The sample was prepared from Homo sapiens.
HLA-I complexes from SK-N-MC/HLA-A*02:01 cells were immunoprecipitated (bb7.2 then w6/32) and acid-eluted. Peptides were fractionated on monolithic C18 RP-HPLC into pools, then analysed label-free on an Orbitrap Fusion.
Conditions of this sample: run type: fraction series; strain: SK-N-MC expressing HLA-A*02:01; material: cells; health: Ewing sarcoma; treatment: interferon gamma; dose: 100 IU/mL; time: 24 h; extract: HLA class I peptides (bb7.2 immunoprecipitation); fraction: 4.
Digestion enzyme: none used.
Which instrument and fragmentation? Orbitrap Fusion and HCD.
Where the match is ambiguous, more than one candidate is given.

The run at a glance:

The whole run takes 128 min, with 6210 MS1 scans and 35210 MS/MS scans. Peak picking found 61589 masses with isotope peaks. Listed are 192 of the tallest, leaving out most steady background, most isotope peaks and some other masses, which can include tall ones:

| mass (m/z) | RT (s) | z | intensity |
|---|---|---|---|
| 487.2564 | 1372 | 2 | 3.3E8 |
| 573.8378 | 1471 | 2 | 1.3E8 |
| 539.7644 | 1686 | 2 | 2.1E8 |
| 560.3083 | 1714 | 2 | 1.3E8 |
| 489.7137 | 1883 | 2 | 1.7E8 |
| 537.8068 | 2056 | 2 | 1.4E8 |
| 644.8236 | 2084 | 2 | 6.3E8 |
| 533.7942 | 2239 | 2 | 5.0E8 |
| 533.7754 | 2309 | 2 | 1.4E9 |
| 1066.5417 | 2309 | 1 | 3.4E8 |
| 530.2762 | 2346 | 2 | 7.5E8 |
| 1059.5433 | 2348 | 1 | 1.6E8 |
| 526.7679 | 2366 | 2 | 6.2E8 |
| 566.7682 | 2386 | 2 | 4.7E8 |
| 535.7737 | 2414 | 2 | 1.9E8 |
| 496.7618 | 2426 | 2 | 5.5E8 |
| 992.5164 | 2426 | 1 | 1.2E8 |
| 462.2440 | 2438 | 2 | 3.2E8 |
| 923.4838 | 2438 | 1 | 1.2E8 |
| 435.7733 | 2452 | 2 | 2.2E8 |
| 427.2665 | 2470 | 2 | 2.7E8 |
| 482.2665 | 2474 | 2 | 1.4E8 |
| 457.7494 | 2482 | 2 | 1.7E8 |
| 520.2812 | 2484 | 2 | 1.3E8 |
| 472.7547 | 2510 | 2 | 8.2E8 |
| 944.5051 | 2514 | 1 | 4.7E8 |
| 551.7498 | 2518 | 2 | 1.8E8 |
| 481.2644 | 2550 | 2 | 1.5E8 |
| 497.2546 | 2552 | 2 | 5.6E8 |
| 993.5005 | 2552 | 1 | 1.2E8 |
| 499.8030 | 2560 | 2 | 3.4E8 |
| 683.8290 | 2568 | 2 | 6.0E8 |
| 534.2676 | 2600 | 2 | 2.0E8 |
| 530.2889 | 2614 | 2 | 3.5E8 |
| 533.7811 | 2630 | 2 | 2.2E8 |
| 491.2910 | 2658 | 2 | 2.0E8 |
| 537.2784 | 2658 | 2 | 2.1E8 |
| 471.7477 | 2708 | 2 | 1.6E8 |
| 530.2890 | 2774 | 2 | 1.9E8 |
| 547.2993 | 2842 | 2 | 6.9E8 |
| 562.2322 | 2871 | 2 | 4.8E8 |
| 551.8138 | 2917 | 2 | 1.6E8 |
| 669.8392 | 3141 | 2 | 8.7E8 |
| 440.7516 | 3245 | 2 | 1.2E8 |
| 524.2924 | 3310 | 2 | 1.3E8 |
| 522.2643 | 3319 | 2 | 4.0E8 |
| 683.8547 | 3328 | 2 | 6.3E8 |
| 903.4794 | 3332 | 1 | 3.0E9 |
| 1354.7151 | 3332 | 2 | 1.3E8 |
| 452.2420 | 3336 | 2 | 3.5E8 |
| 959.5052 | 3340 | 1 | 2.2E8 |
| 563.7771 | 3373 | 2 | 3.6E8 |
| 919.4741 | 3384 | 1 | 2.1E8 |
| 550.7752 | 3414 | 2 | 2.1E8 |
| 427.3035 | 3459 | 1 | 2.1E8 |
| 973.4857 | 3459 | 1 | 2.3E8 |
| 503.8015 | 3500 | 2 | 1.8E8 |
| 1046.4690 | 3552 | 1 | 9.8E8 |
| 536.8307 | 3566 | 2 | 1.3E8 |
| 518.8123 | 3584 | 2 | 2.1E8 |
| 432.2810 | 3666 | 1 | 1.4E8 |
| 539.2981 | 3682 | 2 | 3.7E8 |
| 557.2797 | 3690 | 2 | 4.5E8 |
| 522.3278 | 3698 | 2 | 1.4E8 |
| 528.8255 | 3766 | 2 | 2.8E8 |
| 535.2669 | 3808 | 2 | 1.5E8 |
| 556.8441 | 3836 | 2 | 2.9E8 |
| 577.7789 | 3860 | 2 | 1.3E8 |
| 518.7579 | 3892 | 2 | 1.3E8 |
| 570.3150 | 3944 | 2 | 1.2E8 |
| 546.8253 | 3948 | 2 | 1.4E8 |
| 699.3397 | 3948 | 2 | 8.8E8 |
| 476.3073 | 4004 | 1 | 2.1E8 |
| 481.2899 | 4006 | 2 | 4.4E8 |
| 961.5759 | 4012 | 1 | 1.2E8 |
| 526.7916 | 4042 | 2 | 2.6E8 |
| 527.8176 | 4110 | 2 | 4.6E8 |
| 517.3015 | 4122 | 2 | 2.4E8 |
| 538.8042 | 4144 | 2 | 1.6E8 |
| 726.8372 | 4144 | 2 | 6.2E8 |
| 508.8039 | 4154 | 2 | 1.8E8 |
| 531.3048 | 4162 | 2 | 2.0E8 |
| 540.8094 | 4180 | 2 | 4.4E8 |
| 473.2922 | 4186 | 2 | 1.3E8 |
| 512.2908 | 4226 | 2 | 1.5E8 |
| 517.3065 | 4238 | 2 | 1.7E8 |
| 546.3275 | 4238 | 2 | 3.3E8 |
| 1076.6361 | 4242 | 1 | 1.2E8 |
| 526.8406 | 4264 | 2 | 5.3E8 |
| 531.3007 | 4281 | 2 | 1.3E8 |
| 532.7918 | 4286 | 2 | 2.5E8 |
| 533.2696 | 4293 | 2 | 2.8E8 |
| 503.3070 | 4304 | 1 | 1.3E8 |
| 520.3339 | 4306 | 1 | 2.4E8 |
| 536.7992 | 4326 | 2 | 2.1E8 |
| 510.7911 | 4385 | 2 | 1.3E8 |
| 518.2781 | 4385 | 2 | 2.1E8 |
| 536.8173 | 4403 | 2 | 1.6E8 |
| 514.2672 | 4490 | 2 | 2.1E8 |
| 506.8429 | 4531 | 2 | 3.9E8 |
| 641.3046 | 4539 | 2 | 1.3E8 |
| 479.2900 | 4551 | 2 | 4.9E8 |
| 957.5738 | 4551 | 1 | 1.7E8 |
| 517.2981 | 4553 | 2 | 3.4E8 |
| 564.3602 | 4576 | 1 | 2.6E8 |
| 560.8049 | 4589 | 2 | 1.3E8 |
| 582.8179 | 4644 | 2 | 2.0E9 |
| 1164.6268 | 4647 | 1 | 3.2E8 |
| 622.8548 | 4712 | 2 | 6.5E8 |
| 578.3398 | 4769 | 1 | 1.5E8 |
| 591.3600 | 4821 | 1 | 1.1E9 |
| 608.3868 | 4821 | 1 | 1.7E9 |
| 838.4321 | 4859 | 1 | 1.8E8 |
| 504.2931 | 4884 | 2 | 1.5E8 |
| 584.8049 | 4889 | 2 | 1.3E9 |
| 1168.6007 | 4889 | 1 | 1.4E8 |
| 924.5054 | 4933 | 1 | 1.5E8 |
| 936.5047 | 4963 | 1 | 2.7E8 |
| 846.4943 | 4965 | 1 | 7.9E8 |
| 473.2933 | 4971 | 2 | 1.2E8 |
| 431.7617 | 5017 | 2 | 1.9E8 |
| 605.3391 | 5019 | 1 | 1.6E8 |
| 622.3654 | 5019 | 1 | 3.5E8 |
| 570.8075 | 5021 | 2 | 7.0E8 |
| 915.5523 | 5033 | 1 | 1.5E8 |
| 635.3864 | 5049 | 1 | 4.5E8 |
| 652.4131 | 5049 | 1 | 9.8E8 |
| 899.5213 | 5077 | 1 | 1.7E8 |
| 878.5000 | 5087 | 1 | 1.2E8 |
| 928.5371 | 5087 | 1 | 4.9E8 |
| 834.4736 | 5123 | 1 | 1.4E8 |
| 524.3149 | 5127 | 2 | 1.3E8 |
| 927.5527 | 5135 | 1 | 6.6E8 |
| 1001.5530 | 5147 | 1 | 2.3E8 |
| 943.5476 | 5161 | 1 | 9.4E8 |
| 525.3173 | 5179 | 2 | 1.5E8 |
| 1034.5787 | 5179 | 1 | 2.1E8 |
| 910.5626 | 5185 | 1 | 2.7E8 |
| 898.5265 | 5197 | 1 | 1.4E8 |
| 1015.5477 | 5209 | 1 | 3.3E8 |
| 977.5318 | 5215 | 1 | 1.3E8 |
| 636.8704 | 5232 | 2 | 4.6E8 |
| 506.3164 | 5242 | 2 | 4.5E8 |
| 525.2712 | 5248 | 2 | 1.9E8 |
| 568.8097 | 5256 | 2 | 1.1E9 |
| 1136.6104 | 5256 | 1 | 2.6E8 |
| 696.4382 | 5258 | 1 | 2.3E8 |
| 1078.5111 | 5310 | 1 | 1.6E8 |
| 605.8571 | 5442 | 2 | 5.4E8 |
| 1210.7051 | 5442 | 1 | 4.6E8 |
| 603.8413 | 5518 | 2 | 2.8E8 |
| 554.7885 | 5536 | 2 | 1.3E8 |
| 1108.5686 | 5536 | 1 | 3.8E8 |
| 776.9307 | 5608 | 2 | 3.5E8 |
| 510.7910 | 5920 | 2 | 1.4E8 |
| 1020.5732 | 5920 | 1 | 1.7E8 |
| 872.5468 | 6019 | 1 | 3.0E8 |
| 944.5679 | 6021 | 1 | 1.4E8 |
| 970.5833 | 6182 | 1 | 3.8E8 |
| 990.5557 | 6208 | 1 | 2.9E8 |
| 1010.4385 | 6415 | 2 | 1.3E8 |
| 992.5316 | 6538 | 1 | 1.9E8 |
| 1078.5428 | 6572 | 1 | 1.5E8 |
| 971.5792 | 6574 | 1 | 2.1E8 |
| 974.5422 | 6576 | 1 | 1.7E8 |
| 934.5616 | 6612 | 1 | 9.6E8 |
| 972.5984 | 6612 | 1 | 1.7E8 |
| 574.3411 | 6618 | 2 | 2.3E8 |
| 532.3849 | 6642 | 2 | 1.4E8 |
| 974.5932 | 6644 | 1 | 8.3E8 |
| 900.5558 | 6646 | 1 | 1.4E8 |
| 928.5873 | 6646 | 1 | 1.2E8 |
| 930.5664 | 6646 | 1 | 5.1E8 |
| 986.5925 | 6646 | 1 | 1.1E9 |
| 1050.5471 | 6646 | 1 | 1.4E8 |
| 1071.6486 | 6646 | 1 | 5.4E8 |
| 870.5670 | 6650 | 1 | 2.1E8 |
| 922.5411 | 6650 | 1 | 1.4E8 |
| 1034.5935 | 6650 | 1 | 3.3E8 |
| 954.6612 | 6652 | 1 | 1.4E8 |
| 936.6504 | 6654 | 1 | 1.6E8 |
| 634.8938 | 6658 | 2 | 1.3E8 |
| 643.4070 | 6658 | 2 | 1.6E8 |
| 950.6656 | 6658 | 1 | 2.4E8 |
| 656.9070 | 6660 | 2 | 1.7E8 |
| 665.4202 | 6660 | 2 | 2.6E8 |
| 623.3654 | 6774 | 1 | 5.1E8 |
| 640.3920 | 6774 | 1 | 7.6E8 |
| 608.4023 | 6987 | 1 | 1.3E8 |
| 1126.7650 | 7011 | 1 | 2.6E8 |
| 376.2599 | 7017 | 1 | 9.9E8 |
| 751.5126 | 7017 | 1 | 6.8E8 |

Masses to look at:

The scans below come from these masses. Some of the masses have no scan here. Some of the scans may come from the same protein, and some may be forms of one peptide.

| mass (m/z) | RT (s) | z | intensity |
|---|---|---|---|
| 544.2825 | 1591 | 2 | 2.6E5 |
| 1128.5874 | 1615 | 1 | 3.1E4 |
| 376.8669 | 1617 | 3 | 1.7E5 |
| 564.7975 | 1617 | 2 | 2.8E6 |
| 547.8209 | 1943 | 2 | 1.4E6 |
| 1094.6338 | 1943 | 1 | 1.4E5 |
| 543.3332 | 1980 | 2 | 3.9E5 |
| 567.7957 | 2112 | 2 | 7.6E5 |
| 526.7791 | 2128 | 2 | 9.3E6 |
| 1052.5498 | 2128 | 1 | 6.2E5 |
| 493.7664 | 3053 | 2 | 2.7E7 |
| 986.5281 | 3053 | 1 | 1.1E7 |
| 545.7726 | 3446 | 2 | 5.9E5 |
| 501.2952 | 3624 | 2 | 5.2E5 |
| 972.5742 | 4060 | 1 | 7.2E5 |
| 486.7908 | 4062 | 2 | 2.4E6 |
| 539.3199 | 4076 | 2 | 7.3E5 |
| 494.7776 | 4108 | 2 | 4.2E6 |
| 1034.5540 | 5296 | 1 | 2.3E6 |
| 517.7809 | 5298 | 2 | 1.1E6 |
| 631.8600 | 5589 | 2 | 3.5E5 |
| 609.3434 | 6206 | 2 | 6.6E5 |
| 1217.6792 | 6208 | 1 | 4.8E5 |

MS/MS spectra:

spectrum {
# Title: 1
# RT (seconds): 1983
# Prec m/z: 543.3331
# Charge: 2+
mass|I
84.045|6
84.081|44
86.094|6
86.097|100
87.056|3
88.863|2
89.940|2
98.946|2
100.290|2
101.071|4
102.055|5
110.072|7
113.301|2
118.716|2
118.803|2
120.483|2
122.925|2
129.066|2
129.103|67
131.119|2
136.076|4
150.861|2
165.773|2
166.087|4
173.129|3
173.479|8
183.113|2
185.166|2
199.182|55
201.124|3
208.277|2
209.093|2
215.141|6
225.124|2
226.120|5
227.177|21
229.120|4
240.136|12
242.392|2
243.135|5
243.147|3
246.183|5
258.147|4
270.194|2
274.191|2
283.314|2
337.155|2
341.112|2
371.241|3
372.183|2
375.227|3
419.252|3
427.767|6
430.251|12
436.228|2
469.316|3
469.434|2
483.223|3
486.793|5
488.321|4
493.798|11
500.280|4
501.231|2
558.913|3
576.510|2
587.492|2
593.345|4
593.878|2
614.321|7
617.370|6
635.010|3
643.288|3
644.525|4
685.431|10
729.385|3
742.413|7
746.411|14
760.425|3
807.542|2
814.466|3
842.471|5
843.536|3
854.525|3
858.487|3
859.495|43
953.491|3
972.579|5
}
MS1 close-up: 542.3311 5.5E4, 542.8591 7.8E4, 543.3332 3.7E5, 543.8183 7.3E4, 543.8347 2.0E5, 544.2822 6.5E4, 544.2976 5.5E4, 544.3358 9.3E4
Peak annotations: [(84.045, "imm E-H2O"), (84.081, "imm K-NH3"), (86.097, "imm L/I"), (87.056, "imm N"), (102.055, "imm E"), (199.182, "a2"), (215.141, "internal LE-CO"), (225.124, "internal LE-H2O"), (227.177, "b2"), (240.136, "internal EK-H2O"), (243.135, "internal LE"), (243.147, "internal KN"), (246.183, "y2"), (258.147, "internal EK"), (371.241, "internal KNK"), (430.251, "y7++"), (486.793, "y8++"), (488.321, "y4"), (501.231, "internal EEKN"), (617.370, "y5"), (729.385, "y6-NH3"), (746.411, "y6"), (842.471, "y7-NH3"), (859.495, "y7"), (972.579, "y8")]
Likeliest peptide: IILEEKNKV 99%
Source protein: UDP-N-acetylhexosamine pyrophosphorylase (UAP1, Q16222)

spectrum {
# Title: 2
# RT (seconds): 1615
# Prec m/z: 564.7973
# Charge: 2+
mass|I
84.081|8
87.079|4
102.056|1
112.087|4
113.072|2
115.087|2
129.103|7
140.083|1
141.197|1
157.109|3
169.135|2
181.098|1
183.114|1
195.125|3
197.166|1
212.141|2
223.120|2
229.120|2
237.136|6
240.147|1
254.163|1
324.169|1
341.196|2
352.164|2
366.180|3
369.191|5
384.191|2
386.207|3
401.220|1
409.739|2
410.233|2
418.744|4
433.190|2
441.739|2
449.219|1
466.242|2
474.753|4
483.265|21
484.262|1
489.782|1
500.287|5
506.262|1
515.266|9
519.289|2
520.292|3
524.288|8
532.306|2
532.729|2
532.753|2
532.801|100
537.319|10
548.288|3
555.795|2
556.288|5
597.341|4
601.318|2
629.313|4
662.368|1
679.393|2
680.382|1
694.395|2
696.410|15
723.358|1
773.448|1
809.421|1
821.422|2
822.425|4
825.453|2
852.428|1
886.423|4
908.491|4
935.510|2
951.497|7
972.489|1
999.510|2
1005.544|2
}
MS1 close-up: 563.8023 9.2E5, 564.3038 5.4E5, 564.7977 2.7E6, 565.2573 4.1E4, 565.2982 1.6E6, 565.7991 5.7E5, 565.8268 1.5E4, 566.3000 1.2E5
Peak annotations: [(102.056, "imm E"), (112.087, "imm R-NH3"), (229.120, "y2-H2O"), (240.147, "b2-CH4SO"), (369.191, "b3-CH4SO"), (386.207, "y3-NH3"), (433.190, "b3"), (441.739, "b7++"), (466.242, "b4-CH4SO"), (483.265, "y4-NH3"), (500.287, "y4"), (506.262, "b8++"), (532.801, "p-CH4SO++"), (555.795, "p-H2O++"), (556.288, "p-NH3++"), (601.318, "a5"), (629.313, "b5"), (662.368, "b6-CH4SO"), (696.410, "y6"), (825.453, "y7"), (908.491, "y8-CH4SO"), (972.489, "y8")]
Likeliest peptide: RM[+15.9949]EPVPREV 99%
Source protein: UDP-N-acetylhexosamine pyrophosphorylase (UAP1, Q16222)

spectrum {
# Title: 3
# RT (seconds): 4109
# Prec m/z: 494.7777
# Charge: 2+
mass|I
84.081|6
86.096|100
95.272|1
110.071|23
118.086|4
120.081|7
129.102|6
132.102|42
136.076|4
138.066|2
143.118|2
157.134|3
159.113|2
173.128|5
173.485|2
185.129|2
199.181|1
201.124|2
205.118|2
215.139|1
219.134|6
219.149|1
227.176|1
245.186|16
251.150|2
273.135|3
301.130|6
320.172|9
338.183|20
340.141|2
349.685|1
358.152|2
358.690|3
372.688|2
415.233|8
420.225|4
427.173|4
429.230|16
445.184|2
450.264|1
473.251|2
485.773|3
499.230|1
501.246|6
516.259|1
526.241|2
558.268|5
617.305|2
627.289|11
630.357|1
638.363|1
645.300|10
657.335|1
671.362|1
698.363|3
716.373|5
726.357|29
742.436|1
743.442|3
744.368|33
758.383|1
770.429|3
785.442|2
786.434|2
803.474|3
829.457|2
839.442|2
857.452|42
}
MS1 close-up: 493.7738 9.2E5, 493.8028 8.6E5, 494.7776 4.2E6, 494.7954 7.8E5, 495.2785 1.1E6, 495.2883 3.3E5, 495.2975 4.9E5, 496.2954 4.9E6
Peak annotations: [(86.096, "imm L/I"), (110.071, "imm H"), (132.102, "y1"), (136.076, "imm Y"), (173.128, "a2"), (201.124, "b2"), (227.176, "y2-H2O"), (245.186, "y2"), (251.150, "internal LH"), (273.135, "internal HY-CO"), (301.130, "internal HY"), (320.172, "b3-H2O"), (338.183, "b3"), (358.152, "internal HYG"), (372.688, "b7++"), (420.225, "b8-H2O++"), (429.230, "b8++"), (445.184, "internal HYGS"), (473.251, "a4"), (485.773, "p-H2O++"), (501.246, "b4"), (558.268, "b5"), (617.305, "a6"), (627.289, "b6-H2O"), (645.300, "b6"), (716.373, "a7"), (726.357, "b7-H2O"), (744.368, "b7"), (829.457, "a8"), (839.442, "b8-H2O"), (857.452, "b8")]
Likeliest peptide: SLHYGSVLL 99%
Source protein: Zinc finger protein 638 (ZNF638, Q14966)

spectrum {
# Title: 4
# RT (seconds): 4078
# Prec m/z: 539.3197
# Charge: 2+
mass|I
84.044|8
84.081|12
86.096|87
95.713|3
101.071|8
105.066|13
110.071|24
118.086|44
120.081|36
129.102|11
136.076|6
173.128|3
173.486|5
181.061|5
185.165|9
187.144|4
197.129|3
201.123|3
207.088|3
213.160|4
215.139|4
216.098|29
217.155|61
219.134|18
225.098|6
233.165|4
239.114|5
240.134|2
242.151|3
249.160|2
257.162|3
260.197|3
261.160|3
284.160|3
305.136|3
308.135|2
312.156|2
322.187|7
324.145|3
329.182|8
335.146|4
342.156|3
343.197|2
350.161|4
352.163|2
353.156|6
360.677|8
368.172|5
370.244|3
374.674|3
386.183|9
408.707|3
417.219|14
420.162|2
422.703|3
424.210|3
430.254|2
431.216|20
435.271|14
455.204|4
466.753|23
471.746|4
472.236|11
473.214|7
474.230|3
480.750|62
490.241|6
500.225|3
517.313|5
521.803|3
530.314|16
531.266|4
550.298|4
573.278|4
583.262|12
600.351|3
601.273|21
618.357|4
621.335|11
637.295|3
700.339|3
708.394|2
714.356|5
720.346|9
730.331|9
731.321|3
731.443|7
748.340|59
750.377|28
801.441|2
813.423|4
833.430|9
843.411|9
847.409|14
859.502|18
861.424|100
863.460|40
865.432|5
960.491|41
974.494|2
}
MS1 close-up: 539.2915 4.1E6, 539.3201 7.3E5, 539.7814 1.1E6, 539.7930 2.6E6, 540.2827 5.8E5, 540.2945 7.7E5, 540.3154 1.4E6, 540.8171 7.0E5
Peak annotations: [(84.044, "imm Q-NH3"), (84.081, "imm K-NH3"), (86.096, "imm L/I"), (101.071, "imm Q"), (118.086, "y1"), (120.081, "imm F"), (201.123, "y2-H2O"), (219.134, "y2"), (240.134, "b2-NH3"), (257.162, "b2"), (329.182, "y3-H2O"), (343.197, "internal TLQ"), (370.244, "b3"), (430.254, "b7++"), (517.313, "b4"), (530.314, "p-H2O++"), (600.351, "b5-H2O"), (618.357, "b5"), (708.394, "y6"), (731.443, "b6"), (859.502, "b7")]
Likeliest peptide: KQLFTLQTV 99%
Source protein: Ubiquitin carboxyl-terminal hydrolase 11 (USP11, P51784)
Likely also present: SQIEADFRL (2+), giving b2 216.098, y3 435.271, y4 550.298, y5 621.335, y6 750.377, y7 863.460

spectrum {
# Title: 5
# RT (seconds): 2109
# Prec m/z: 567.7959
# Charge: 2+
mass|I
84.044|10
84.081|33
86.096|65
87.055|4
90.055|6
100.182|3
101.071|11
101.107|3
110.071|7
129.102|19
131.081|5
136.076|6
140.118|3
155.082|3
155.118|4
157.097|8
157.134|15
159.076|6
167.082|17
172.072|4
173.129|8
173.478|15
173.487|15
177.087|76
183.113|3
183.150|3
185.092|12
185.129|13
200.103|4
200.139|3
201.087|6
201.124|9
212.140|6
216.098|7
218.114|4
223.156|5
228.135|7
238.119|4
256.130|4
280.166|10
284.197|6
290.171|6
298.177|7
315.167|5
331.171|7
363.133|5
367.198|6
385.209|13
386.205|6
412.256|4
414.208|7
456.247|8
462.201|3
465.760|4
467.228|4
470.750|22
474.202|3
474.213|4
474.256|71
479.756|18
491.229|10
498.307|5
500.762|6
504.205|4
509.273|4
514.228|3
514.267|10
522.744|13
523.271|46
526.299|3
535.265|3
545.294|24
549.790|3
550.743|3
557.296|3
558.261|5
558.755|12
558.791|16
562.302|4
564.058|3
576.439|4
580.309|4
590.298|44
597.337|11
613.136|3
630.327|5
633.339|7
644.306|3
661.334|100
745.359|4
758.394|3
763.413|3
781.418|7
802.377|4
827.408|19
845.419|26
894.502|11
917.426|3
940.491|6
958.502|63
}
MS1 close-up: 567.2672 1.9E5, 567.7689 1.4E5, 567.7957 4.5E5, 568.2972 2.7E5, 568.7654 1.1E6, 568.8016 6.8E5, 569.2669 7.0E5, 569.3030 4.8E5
Peak annotations: [(84.044, "imm Q-NH3"), (84.081, "imm K-NH3"), (86.096, "imm L/I"), (90.055, "y1"), (101.071, "imm Q"), (101.107, "a1"), (157.097, "internal PS-CO"), (159.076, "y2-H2O"), (167.082, "internal PS-H2O"), (173.129, "internal SL-CO"), (177.087, "y2"), (183.113, "internal SL-H2O"), (185.092, "internal PS"), (200.139, "internal QV-CO"), (201.124, "internal SL"), (212.140, "b2-CH4SO"), (216.098, "internal SQ"), (228.135, "internal QV"), (238.119, "internal APS-H2O"), (256.130, "internal APS"), (280.166, "internal PSL-H2O"), (290.171, "y3"), (298.177, "internal PSL"), (315.167, "internal SQV"), (331.171, "b6++"), (363.133, "internal M[+15.9949]SQ"), (385.209, "internal PSLS"), (386.205, "internal SQVA"), (414.208, "b8-H2O++"), (456.247, "y5-H2O"), (462.201, "internal M[+15.9949]SQV"), (470.750, "b9-H2O++"), (474.202, "b4-NH3"), (474.256, "y5"), (479.756, "b9++"), (491.229, "b4"), (514.267, "b10-H2O++"), (523.271, "b10++"), (526.299, "b5-CH4SO"), (545.294, "y6"), (558.791, "p-H2O++"), (562.302, "a5"), (590.298, "b5"), (597.337, "b6-CH4SO"), (633.339, "a6"), (644.306, "b6-NH3"), (661.334, "b6"), (758.394, "b7"), (781.418, "b8-CH4SO"), (827.408, "b8-H2O"), (845.419, "b8"), (894.502, "b9-CH4SO"), (940.491, "b9-H2O"), (958.502, "b9")]
Likeliest peptide: KM[+15.9949]SQVAPSLSA 99%
Source protein: Nucleolar protein 56 (NOP56, O00567)
Likely also present: ALVQM[+15.9949]ADGNQA (2+), giving b2 185.129, y2 218.114, b3 284.197, b4 412.256, y5 504.205, b6 630.327, b7 745.359, b8 802.377

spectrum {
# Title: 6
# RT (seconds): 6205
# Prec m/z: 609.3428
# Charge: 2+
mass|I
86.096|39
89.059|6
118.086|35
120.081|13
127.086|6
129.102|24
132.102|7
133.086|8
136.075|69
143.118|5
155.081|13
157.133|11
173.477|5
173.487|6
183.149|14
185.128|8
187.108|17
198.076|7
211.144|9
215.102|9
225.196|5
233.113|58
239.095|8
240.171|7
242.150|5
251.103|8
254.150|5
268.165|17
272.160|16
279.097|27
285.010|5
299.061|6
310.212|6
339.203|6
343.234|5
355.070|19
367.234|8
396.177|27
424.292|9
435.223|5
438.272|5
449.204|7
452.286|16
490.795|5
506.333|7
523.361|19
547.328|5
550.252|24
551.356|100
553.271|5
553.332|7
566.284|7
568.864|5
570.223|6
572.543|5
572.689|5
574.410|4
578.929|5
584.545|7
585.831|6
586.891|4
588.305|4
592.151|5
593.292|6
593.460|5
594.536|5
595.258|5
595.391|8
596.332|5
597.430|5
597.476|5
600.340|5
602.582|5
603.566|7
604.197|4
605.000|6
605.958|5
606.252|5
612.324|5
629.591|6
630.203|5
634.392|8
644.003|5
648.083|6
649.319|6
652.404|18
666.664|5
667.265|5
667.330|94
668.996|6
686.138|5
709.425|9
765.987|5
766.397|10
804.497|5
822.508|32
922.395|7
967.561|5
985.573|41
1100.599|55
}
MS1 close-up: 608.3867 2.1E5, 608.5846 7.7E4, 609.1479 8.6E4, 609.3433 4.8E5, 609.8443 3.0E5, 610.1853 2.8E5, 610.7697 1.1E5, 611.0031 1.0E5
Peak annotations: [(86.096, "imm L/I"), (118.086, "y1"), (127.086, "internal GP-CO"), (136.075, "imm Y"), (155.081, "internal GP"), (157.133, "a2"), (183.149, "internal PL-CO"), (185.128, "b2"), (211.144, "internal PL"), (215.102, "y2-H2O"), (233.113, "y2"), (242.150, "b3"), (251.103, "internal YD-CO"), (254.150, "internal TGL-H2O"), (268.165, "internal LGP"), (272.160, "internal TGL"), (279.097, "internal YD"), (310.212, "internal PLV"), (339.203, "b4"), (367.234, "internal GPLV"), (396.177, "y3"), (424.292, "a5"), (435.223, "internal TGLY"), (449.204, "internal GLYD"), (452.286, "b5"), (523.361, "a6"), (551.356, "b6"), (566.284, "y5"), (600.340, "p-H2O++"), (634.392, "b7-H2O"), (649.319, "y6-H2O"), (652.404, "b7"), (667.330, "y6"), (709.425, "b8"), (766.397, "y7"), (804.497, "b9-H2O"), (822.508, "b9"), (967.561, "b10-H2O"), (985.573, "b10"), (1100.599, "b11")]
Likeliest peptide: ALGPLVTGLYDV 99%
Source protein: Uridine 5'-monophosphate synthase (UMPS, P11172)

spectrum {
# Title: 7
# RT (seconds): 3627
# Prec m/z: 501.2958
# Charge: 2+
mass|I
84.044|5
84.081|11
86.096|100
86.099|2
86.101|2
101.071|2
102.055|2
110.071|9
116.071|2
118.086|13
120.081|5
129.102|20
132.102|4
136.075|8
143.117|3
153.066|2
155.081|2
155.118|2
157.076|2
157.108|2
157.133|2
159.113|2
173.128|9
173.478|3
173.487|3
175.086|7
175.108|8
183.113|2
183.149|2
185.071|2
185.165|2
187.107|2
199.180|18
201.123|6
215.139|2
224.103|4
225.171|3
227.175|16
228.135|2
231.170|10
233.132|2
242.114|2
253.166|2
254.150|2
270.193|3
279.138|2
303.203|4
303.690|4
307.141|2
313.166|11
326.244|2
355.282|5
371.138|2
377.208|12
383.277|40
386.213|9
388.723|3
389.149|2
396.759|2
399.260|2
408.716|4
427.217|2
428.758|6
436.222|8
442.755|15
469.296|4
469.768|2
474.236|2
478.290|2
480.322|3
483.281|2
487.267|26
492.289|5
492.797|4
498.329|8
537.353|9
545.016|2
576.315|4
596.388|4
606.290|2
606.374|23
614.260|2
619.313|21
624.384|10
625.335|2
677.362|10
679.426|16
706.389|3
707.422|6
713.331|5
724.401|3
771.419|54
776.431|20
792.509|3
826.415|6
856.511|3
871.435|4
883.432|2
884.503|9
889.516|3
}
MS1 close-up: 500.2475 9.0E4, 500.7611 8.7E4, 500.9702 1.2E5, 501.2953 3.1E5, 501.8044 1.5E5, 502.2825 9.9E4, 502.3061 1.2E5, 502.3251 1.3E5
Peak annotations: [(86.096, "imm L/I"), (118.086, "y1"), (155.081, "internal PG"), (199.180, "internal IL-CO"), (224.103, "internal PGS-H2O"), (227.175, "internal IL"), (231.170, "y2"), (242.114, "internal PGS"), (253.166, "b2-NH3"), (270.193, "b2"), (303.690, "b6-H2O++"), (355.282, "a3"), (377.208, "b7-H2O++"), (383.277, "b3"), (386.213, "b7++"), (389.149, "internal PGSM[+15.9949]"), (442.755, "b8++"), (469.296, "p-CH4SO++"), (492.289, "p-H2O++"), (537.353, "b5"), (596.388, "a6"), (606.374, "b6-H2O"), (619.313, "y6"), (624.384, "b6"), (707.422, "b7-CH4SO"), (771.419, "b7"), (856.511, "a8"), (884.503, "b8")]
Likeliest peptide: RILPGSM[+15.9949]IV 99%
Source protein: Lariat debranching enzyme (DBR1, Q9UK59)

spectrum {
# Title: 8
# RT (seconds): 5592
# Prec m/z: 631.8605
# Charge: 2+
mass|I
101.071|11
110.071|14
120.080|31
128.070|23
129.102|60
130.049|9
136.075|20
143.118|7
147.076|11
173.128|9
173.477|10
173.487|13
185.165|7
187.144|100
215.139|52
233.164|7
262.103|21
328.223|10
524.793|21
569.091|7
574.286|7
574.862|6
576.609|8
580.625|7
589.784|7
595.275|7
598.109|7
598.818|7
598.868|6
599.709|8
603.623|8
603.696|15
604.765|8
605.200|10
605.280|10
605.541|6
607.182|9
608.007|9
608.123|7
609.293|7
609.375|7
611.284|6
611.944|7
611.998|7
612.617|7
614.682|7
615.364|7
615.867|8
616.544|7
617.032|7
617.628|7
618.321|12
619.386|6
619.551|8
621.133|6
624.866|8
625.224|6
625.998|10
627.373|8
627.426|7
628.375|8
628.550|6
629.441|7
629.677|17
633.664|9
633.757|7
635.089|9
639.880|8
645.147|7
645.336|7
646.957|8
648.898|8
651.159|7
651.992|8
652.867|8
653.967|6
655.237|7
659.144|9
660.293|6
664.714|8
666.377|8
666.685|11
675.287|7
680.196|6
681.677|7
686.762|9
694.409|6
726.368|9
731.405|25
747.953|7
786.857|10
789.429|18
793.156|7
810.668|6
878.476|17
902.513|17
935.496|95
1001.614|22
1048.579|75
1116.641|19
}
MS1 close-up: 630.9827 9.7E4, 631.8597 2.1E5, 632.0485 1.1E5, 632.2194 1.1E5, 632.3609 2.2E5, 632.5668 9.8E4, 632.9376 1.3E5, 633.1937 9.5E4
Peak annotations: [(101.071, "imm Q"), (120.080, "imm F"), (130.049, "y1-NH3"), (147.076, "y1"), (187.144, "a2"), (215.139, "b2"), (262.103, "y2"), (328.223, "b3"), (524.793, "y9++"), (618.321, "y5"), (731.405, "y6"), (878.476, "y7"), (935.496, "y8"), (1001.614, "b9"), (1048.579, "y9"), (1116.641, "b10")]
Likeliest peptide: TLIGFLRSIDQ 99%
Source protein: U6 snRNA-associated Sm-like protein LSm1 (LSM1, O15116)

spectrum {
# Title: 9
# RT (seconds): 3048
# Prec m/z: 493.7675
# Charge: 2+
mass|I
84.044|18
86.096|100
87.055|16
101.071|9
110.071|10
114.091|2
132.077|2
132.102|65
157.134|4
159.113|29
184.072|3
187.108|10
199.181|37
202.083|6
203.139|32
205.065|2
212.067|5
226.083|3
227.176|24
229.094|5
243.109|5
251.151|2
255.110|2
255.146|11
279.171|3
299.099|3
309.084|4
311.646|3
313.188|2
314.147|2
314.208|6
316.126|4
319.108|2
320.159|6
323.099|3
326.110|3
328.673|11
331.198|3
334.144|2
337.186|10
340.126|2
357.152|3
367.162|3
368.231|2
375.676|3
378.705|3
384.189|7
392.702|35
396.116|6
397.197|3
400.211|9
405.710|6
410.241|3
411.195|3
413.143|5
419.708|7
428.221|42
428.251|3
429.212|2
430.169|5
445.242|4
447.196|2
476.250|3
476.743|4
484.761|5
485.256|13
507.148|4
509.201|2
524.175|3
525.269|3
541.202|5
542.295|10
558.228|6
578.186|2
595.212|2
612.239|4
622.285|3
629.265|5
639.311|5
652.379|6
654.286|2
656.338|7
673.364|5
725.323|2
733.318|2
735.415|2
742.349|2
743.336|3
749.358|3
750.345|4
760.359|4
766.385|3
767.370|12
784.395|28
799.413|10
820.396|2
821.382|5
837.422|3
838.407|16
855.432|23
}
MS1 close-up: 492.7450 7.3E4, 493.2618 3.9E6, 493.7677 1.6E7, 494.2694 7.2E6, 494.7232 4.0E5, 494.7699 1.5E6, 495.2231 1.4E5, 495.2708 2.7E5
Peak annotations: [(84.044, "imm Q-NH3"), (86.096, "imm L/I"), (87.055, "imm N"), (101.071, "imm Q"), (114.091, "y1-H2O"), (132.102, "y1"), (184.072, "internal SN-H2O"), (199.181, "a2"), (202.083, "internal SN"), (203.139, "y2"), (227.176, "b2"), (229.094, "internal NN"), (243.109, "internal NQ"), (313.188, "y3-H2O"), (314.147, "internal NQA"), (314.208, "b3"), (316.126, "internal SNN"), (331.198, "y3"), (357.152, "internal NNQ"), (410.241, "b4-H2O"), (428.251, "b4"), (429.212, "internal LSNN"), (430.169, "internal SNNN"), (445.242, "y4"), (484.761, "p-H2O++"), (485.256, "p-NH3++"), (525.269, "b5-NH3"), (542.295, "b5"), (639.311, "b6-NH3"), (656.338, "b6"), (742.349, "y7-H2O"), (743.336, "y7-NH3"), (760.359, "y7"), (766.385, "b7-H2O"), (767.370, "b7-NH3"), (784.395, "b7"), (837.422, "b8-H2O"), (838.407, "b8-NH3"), (855.432, "b8")]
Likeliest peptide: LLSNNNQAL 99%
Source protein: Ras GTPase-activating protein-binding protein 1 (G3BP1, Q13283)
Likely also present: SVM[+15.9949]GNIIHV (2+), giving b2 187.108, y2 255.146, b3 334.144, y3 368.231, y6 652.379, y7 799.413

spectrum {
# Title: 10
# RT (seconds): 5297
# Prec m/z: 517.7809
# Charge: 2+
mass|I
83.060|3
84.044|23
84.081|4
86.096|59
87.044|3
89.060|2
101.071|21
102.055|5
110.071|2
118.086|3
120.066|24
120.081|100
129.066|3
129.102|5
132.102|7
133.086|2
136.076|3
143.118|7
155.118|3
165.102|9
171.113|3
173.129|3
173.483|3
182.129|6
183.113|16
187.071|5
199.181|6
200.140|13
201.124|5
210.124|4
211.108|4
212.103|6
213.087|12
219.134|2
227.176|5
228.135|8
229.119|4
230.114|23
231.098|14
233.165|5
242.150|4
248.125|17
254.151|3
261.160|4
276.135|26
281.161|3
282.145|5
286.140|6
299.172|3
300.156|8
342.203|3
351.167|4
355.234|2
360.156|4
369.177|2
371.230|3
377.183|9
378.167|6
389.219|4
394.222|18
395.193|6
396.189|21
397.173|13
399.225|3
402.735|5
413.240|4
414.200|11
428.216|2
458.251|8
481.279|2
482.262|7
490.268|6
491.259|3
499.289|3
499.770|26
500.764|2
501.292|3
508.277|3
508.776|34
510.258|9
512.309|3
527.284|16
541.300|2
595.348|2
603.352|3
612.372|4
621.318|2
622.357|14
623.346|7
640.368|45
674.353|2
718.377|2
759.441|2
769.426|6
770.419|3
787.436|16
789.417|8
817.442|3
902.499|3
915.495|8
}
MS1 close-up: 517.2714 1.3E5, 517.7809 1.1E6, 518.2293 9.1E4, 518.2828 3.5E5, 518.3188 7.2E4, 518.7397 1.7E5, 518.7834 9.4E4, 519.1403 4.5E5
Peak annotations: [(84.044, "imm Q-NH3"), (86.096, "imm L/I"), (101.071, "a1"), (102.055, "y1-H2O"), (120.066, "y1"), (120.081, "imm F"), (143.118, "internal VA-CO"), (171.113, "internal VA"), (187.071, "internal AD"), (199.181, "internal IL-CO"), (200.140, "a2"), (201.124, "internal DI-CO"), (210.124, "b2-H2O"), (211.108, "b2-NH3"), (227.176, "internal IL"), (228.135, "b2"), (229.119, "internal DI"), (230.114, "y2-H2O"), (231.098, "y2-NH3"), (233.165, "internal LF-CO"), (248.125, "y2"), (261.160, "internal LF"), (276.135, "internal FQ"), (281.161, "b3-H2O"), (282.145, "b3-NH3"), (286.140, "internal VAD"), (299.172, "b3"), (300.156, "internal ADI"), (342.203, "internal DIL"), (377.183, "y3-H2O"), (378.167, "y3-NH3"), (389.219, "internal LFQ"), (395.193, "y3"), (396.189, "b4-H2O"), (397.173, "b4-NH3"), (399.225, "internal VADI"), (413.240, "internal ADIL"), (414.200, "b4"), (490.268, "y4-H2O"), (499.289, "a5"), (508.277, "y4"), (508.776, "p-H2O++"), (510.258, "b5-NH3"), (527.284, "b5"), (603.352, "y5-H2O"), (612.372, "a6"), (622.357, "b6-H2O"), (623.346, "b6-NH3"), (640.368, "b6"), (718.377, "y6-H2O"), (759.441, "a7"), (769.426, "b7-H2O"), (787.436, "b7"), (789.417, "y7-H2O"), (915.495, "b8")]
Likeliest peptide: QVADILFQT 99%
Source protein: Uridine 5'-monophosphate synthase (UMPS, P11172)

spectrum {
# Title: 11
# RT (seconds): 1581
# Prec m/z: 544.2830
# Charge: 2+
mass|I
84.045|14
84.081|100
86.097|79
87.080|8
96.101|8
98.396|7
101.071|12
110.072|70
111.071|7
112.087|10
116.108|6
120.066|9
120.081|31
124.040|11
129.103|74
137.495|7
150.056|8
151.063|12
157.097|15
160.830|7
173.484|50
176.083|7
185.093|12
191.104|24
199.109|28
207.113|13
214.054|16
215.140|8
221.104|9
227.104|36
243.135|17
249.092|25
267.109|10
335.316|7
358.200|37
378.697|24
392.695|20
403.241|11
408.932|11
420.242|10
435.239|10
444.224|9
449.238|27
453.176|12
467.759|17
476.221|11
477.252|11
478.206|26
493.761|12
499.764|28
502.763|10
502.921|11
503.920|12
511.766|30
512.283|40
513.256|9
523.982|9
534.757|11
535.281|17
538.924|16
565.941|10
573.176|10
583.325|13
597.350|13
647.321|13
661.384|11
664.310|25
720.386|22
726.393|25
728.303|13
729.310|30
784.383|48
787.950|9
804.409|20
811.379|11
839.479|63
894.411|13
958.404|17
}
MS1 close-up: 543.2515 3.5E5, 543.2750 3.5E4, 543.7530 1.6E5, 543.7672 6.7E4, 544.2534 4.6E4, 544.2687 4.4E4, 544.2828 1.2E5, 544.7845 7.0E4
Peak annotations: [(84.045, "imm E-H2O"), (86.097, "imm L/I"), (110.072, "imm H"), (112.087, "imm R-NH3"), (185.093, "b2-CH4SO"), (191.104, "y2"), (249.092, "b2"), (392.695, "b6++"), (420.242, "y7++"), (449.238, "b7++"), (493.761, "y8++"), (499.764, "b8++"), (512.283, "p-CH4SO++"), (535.281, "p-H2O++"), (583.325, "b5-CH4SO"), (597.350, "y5"), (647.321, "b5"), (720.386, "b6-CH4SO"), (726.393, "y6"), (784.383, "b6"), (839.479, "y7")]
Likeliest peptide: TM[+15.9949]IERHLTA 99%
Source protein: Zinc finger protein 638 (ZNF638, Q14966)

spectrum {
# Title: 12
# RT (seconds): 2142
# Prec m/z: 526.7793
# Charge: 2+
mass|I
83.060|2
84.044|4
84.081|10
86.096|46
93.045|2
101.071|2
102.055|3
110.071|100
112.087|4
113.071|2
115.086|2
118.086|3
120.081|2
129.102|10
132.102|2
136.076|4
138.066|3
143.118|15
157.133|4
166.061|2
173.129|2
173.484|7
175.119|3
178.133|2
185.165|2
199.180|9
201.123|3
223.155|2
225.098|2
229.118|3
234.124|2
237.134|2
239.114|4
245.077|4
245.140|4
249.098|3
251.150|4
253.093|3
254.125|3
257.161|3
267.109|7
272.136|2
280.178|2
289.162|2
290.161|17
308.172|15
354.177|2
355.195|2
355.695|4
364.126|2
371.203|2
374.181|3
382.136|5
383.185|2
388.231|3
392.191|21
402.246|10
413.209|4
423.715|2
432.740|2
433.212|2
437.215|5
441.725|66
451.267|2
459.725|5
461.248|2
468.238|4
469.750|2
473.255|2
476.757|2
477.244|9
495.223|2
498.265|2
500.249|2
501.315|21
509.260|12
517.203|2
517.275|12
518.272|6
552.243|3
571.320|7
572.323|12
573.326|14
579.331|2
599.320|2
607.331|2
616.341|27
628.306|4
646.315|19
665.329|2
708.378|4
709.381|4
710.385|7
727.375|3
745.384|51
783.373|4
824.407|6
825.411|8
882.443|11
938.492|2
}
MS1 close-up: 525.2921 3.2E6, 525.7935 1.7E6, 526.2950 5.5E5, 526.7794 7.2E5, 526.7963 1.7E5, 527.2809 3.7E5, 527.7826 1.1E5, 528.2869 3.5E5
Peak annotations: [(84.044, "imm E-H2O"), (86.096, "imm L/I"), (102.055, "imm E"), (110.071, "imm H"), (112.087, "imm R-NH3"), (118.086, "y1"), (143.118, "a2"), (201.123, "internal DL-CO"), (223.155, "internal LH-CO"), (229.118, "internal DL"), (239.114, "internal HE-CO"), (245.077, "internal ED"), (249.098, "internal HE-H2O"), (251.150, "internal LH"), (257.161, "y2-NH3"), (267.109, "internal HE"), (280.178, "a3"), (290.161, "b3-H2O"), (308.172, "b3"), (364.126, "internal HED-H2O"), (371.203, "y3-NH3"), (382.136, "internal HED"), (388.231, "y3"), (433.212, "y7-NH3++"), (437.215, "b4"), (441.725, "y7++"), (459.725, "b8-NH3++"), (468.238, "b8++"), (495.223, "internal LHED"), (498.265, "y8++"), (501.315, "y4"), (552.243, "b5"), (599.320, "y5-NH3"), (616.341, "y5"), (665.329, "b6"), (727.375, "y6-H2O"), (745.384, "y6"), (882.443, "y7")]
Likeliest peptide: GLHEDLNRV 99%
Source protein: Ubiquitin carboxyl-terminal hydrolase 11 (USP11, P51784) (or a close relative)

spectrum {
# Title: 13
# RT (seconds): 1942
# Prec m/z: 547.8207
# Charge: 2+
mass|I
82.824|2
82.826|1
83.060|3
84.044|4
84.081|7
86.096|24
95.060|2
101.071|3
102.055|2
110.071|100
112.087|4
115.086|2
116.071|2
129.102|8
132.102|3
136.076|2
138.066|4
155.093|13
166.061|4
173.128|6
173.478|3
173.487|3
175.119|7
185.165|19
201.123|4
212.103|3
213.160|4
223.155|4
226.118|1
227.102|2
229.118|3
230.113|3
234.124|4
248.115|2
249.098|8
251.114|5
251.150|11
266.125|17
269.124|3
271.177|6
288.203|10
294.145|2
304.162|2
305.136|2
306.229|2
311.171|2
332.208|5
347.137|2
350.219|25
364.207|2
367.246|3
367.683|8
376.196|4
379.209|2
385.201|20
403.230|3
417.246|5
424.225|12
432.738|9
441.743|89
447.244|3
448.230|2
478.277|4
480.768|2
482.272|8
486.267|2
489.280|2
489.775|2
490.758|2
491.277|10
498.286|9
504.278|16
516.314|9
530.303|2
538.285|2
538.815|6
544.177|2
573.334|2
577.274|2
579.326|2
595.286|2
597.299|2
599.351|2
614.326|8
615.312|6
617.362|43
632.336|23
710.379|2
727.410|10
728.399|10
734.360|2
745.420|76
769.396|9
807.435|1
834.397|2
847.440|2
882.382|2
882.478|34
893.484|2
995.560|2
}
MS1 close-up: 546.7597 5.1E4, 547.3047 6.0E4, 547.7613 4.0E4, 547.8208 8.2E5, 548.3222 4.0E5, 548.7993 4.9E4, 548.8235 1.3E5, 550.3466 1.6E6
Peak annotations: [(84.044, "imm E-H2O"), (86.096, "imm L/I"), (101.071, "imm Q"), (102.055, "imm E"), (110.071, "imm H"), (112.087, "imm R-NH3"), (132.102, "y1"), (173.128, "internal TV-CO"), (185.165, "a2"), (201.123, "internal TV"), (212.103, "internal QT-H2O"), (213.160, "b2"), (223.155, "internal LH-CO"), (229.118, "internal VE"), (230.113, "internal QT"), (251.150, "internal LH"), (266.125, "internal HQ"), (271.177, "y2-NH3"), (288.203, "y2"), (332.208, "b3-H2O"), (350.219, "b3"), (364.207, "y6-H2O++"), (379.209, "internal LHQ"), (417.246, "y3"), (432.738, "y7-H2O++"), (441.743, "y7++"), (478.277, "b4"), (482.272, "b8++"), (486.267, "internal TVER"), (489.280, "y8-H2O++"), (489.775, "y8-NH3++"), (498.286, "y8++"), (516.314, "y4"), (538.815, "p-H2O++"), (579.326, "b5"), (599.351, "y5-H2O"), (617.362, "y5"), (727.410, "y6-H2O"), (728.399, "y6-NH3"), (745.420, "y6"), (807.435, "b7"), (882.478, "y7"), (995.560, "y8")]
Likeliest peptide: VLHQTVERI 99%
Source protein: U6 snRNA-associated Sm-like protein LSm1 (LSM1, O15116)

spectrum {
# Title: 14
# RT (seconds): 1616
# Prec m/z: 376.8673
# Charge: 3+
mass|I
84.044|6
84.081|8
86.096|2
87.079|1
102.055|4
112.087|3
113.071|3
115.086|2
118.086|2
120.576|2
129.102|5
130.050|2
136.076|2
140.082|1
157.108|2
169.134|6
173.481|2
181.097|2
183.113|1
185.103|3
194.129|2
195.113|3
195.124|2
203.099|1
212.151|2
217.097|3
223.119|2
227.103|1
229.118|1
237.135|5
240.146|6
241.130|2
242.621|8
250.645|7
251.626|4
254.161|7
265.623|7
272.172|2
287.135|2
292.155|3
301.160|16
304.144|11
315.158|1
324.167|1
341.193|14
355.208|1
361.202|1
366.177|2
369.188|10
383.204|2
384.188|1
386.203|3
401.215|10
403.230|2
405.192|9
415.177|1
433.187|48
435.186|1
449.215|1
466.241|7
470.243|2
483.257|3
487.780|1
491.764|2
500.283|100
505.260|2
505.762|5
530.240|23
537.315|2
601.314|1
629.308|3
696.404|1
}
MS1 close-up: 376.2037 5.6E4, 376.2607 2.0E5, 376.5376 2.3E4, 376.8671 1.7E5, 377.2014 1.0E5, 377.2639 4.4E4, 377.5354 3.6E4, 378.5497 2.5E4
Same neutral mass as scan 2, in a different charge state and at about the same time. Recurring here: that scan's b3, b5, y4 and y6.
Peak annotations: [(84.044, "imm E-H2O"), (102.055, "imm E"), (112.087, "imm R-NH3"), (118.086, "y1"), (217.097, "b3++"), (227.103, "internal EP"), (229.118, "y2-H2O"), (240.146, "b2-CH4SO"), (250.645, "y4++"), (254.161, "internal PR"), (265.623, "b4++"), (304.144, "b2"), (315.158, "b5++"), (369.188, "b3-CH4SO"), (383.204, "internal PRE"), (386.203, "y3-NH3"), (403.230, "y3"), (405.192, "a3"), (415.177, "b3-H2O"), (433.187, "b3"), (466.241, "b4-CH4SO"), (483.257, "y4-NH3"), (500.283, "y4"), (530.240, "b4"), (601.314, "a5"), (629.308, "b5"), (696.404, "y6")]
Likeliest peptide: RM[+15.9949]EPVPREV 99%
Source protein: UDP-N-acetylhexosamine pyrophosphorylase (UAP1, Q16222)

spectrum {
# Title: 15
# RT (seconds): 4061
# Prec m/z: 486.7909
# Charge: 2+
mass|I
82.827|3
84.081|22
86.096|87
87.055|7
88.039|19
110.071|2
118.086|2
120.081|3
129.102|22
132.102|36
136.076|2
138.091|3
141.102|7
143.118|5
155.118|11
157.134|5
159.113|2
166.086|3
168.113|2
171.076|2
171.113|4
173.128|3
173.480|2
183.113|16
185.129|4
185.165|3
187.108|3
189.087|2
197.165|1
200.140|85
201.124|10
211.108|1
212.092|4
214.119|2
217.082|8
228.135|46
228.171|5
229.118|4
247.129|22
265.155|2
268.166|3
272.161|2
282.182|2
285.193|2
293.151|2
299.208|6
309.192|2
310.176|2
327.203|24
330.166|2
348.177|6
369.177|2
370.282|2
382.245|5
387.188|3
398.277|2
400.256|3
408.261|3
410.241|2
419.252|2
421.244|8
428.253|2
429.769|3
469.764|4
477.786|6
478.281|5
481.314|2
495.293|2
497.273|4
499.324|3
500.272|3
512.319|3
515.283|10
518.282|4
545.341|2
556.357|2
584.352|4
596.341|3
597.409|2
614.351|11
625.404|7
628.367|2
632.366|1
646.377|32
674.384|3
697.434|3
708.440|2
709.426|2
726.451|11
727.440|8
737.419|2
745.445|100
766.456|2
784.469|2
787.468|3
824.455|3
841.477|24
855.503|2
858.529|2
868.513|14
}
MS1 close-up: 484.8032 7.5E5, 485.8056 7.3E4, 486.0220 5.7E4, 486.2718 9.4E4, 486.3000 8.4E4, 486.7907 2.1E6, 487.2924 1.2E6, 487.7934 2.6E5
Peak annotations: [(84.081, "imm K-NH3"), (86.096, "imm L/I"), (87.055, "a1"), (88.039, "imm D"), (132.102, "y1"), (143.118, "internal GL-CO"), (171.113, "internal GL"), (189.087, "internal TD-CO"), (200.140, "a2"), (211.108, "b2-NH3"), (217.082, "internal TD"), (228.135, "b2"), (228.171, "internal VK"), (229.118, "y2-H2O"), (247.129, "y2"), (272.161, "internal GLT"), (285.193, "internal VKG"), (299.208, "a3"), (309.192, "b3-H2O"), (310.176, "b3-NH3"), (327.203, "b3"), (330.166, "y3-H2O"), (348.177, "y3"), (387.188, "internal GLTD"), (398.277, "internal LVKG"), (400.256, "internal KGLT"), (421.244, "b8++"), (429.769, "y8++"), (477.786, "p-H2O++"), (478.281, "p-NH3++"), (495.293, "b5-NH3"), (500.272, "y5-H2O"), (512.319, "b5"), (518.282, "y5"), (597.409, "a6"), (625.404, "b6"), (628.367, "y6-H2O"), (646.377, "y6"), (708.440, "b7-H2O"), (709.426, "b7-NH3"), (726.451, "b7"), (727.440, "y7-H2O"), (745.445, "y7"), (824.455, "b8-NH3"), (841.477, "b8"), (858.529, "y8")]
Likeliest peptide: NLVKGLTDL 99%
Source protein: Nucleolar protein 56 (NOP56, O00567)

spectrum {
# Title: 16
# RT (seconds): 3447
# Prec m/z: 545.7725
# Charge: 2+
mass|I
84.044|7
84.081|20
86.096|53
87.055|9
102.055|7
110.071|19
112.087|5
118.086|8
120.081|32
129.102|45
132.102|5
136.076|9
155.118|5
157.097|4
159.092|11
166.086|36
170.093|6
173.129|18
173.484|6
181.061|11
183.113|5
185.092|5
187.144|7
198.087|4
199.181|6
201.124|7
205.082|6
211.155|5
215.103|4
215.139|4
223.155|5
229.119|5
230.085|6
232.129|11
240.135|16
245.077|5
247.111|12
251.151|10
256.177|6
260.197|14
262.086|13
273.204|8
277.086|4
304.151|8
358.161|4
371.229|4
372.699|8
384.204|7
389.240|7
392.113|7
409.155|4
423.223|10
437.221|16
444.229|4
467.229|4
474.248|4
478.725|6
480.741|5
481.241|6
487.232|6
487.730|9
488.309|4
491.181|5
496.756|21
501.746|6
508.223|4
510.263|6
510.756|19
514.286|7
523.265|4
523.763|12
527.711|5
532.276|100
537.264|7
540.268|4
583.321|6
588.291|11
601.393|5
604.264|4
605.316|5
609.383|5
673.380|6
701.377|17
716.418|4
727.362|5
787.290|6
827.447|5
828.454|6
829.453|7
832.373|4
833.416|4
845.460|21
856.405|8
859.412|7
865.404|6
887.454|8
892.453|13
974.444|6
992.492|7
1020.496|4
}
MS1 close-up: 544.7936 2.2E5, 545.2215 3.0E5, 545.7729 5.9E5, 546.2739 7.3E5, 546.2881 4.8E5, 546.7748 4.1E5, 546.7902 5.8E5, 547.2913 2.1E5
Peak annotations: [(86.096, "imm L/I"), (87.055, "a1"), (110.071, "imm H"), (118.086, "y1"), (120.081, "imm F"), (198.087, "b2-CH4SO"), (215.103, "y2-NH3"), (232.129, "y2"), (262.086, "b2"), (409.155, "b3"), (487.232, "b8++"), (508.223, "b4"), (583.321, "y5"), (829.453, "y7"), (859.412, "b7")]
Likeliest peptide: NM[+15.9949]FVHLTNV 99%
Source protein: Polyglutamylase complex subunit TTLL1 (TTLL1, O95922)

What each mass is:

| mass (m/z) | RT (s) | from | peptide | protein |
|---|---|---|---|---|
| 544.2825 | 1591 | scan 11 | TM[+15.9949]IERHLTA | ZNF638 |
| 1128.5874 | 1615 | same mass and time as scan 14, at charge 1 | RM[+15.9949]EPVPREV | UAP1 |
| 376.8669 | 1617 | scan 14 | RM[+15.9949]EPVPREV | UAP1 |
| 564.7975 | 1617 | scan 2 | RM[+15.9949]EPVPREV | UAP1 |
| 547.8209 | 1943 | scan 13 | VLHQTVERI | LSM1 |
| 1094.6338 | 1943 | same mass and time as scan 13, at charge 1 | VLHQTVERI | LSM1 |
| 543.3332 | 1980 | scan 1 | IILEEKNKV | UAP1 |
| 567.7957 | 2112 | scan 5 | KM[+15.9949]SQVAPSLSA | NOP56 |
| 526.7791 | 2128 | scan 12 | GLHEDLNRV | USP11 (or a close relative) |
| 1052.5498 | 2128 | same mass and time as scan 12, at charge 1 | GLHEDLNRV | USP11 (or a close relative) |
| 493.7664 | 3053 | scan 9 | LLSNNNQAL | G3BP1 |
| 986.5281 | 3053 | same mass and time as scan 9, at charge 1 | LLSNNNQAL | G3BP1 |
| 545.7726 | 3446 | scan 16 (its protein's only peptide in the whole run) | NM[+15.9949]FVHLTNV | TTLL1 (rests on one peptide) |
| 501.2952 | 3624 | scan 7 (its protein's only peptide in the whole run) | RILPGSM[+15.9949]IV | DBR1 (rests on one peptide) |
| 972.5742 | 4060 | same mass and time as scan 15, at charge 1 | NLVKGLTDL | NOP56 |
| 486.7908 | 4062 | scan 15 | NLVKGLTDL | NOP56 |
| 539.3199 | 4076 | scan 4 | KQLFTLQTV | USP11 |
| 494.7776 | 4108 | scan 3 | SLHYGSVLL | ZNF638 |
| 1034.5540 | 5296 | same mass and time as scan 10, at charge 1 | QVADILFQT | UMPS |
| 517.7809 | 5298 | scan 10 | QVADILFQT | UMPS |
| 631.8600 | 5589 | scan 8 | TLIGFLRSIDQ | LSM1 |
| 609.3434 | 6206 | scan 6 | ALGPLVTGLYDV | UMPS |
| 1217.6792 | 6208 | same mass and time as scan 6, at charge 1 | ALGPLVTGLYDV | UMPS |

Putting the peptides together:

- Scans 1, 2 and 14: 2 peptides of UDP-N-acetylhexosamine pyrophosphorylase (UAP1, Q16222). These scans cover residues 68-76 and 208-216 of its 522 residues.
- Scans 3 and 11: 2 peptides of Zinc finger protein 638 (ZNF638, Q14966). These scans cover residues 671-679 and 1841-1849 of its 1978 residues.
- Scans 4 and 12: 2 peptides of Ubiquitin carboxyl-terminal hydrolase 11 (USP11, P51784). These scans cover residues 411-419 and 714-722 of its 963 residues. 1 of the peptides could also come from a close relative.
- Scans 5 and 15: 2 peptides of Nucleolar protein 56 (NOP56, O00567). These scans cover residues 131-139 and 288-298 of its 594 residues.
- Scans 6 and 10: 2 peptides of Uridine 5'-monophosphate synthase (UMPS, P11172). These scans cover residues 7-18 and 52-60 of its 480 residues.
- Scans 8 and 13: 2 peptides of U6 snRNA-associated Sm-like protein LSm1 (LSM1, O15116). These scans cover residues 27-37 and 42-50 of its 133 residues.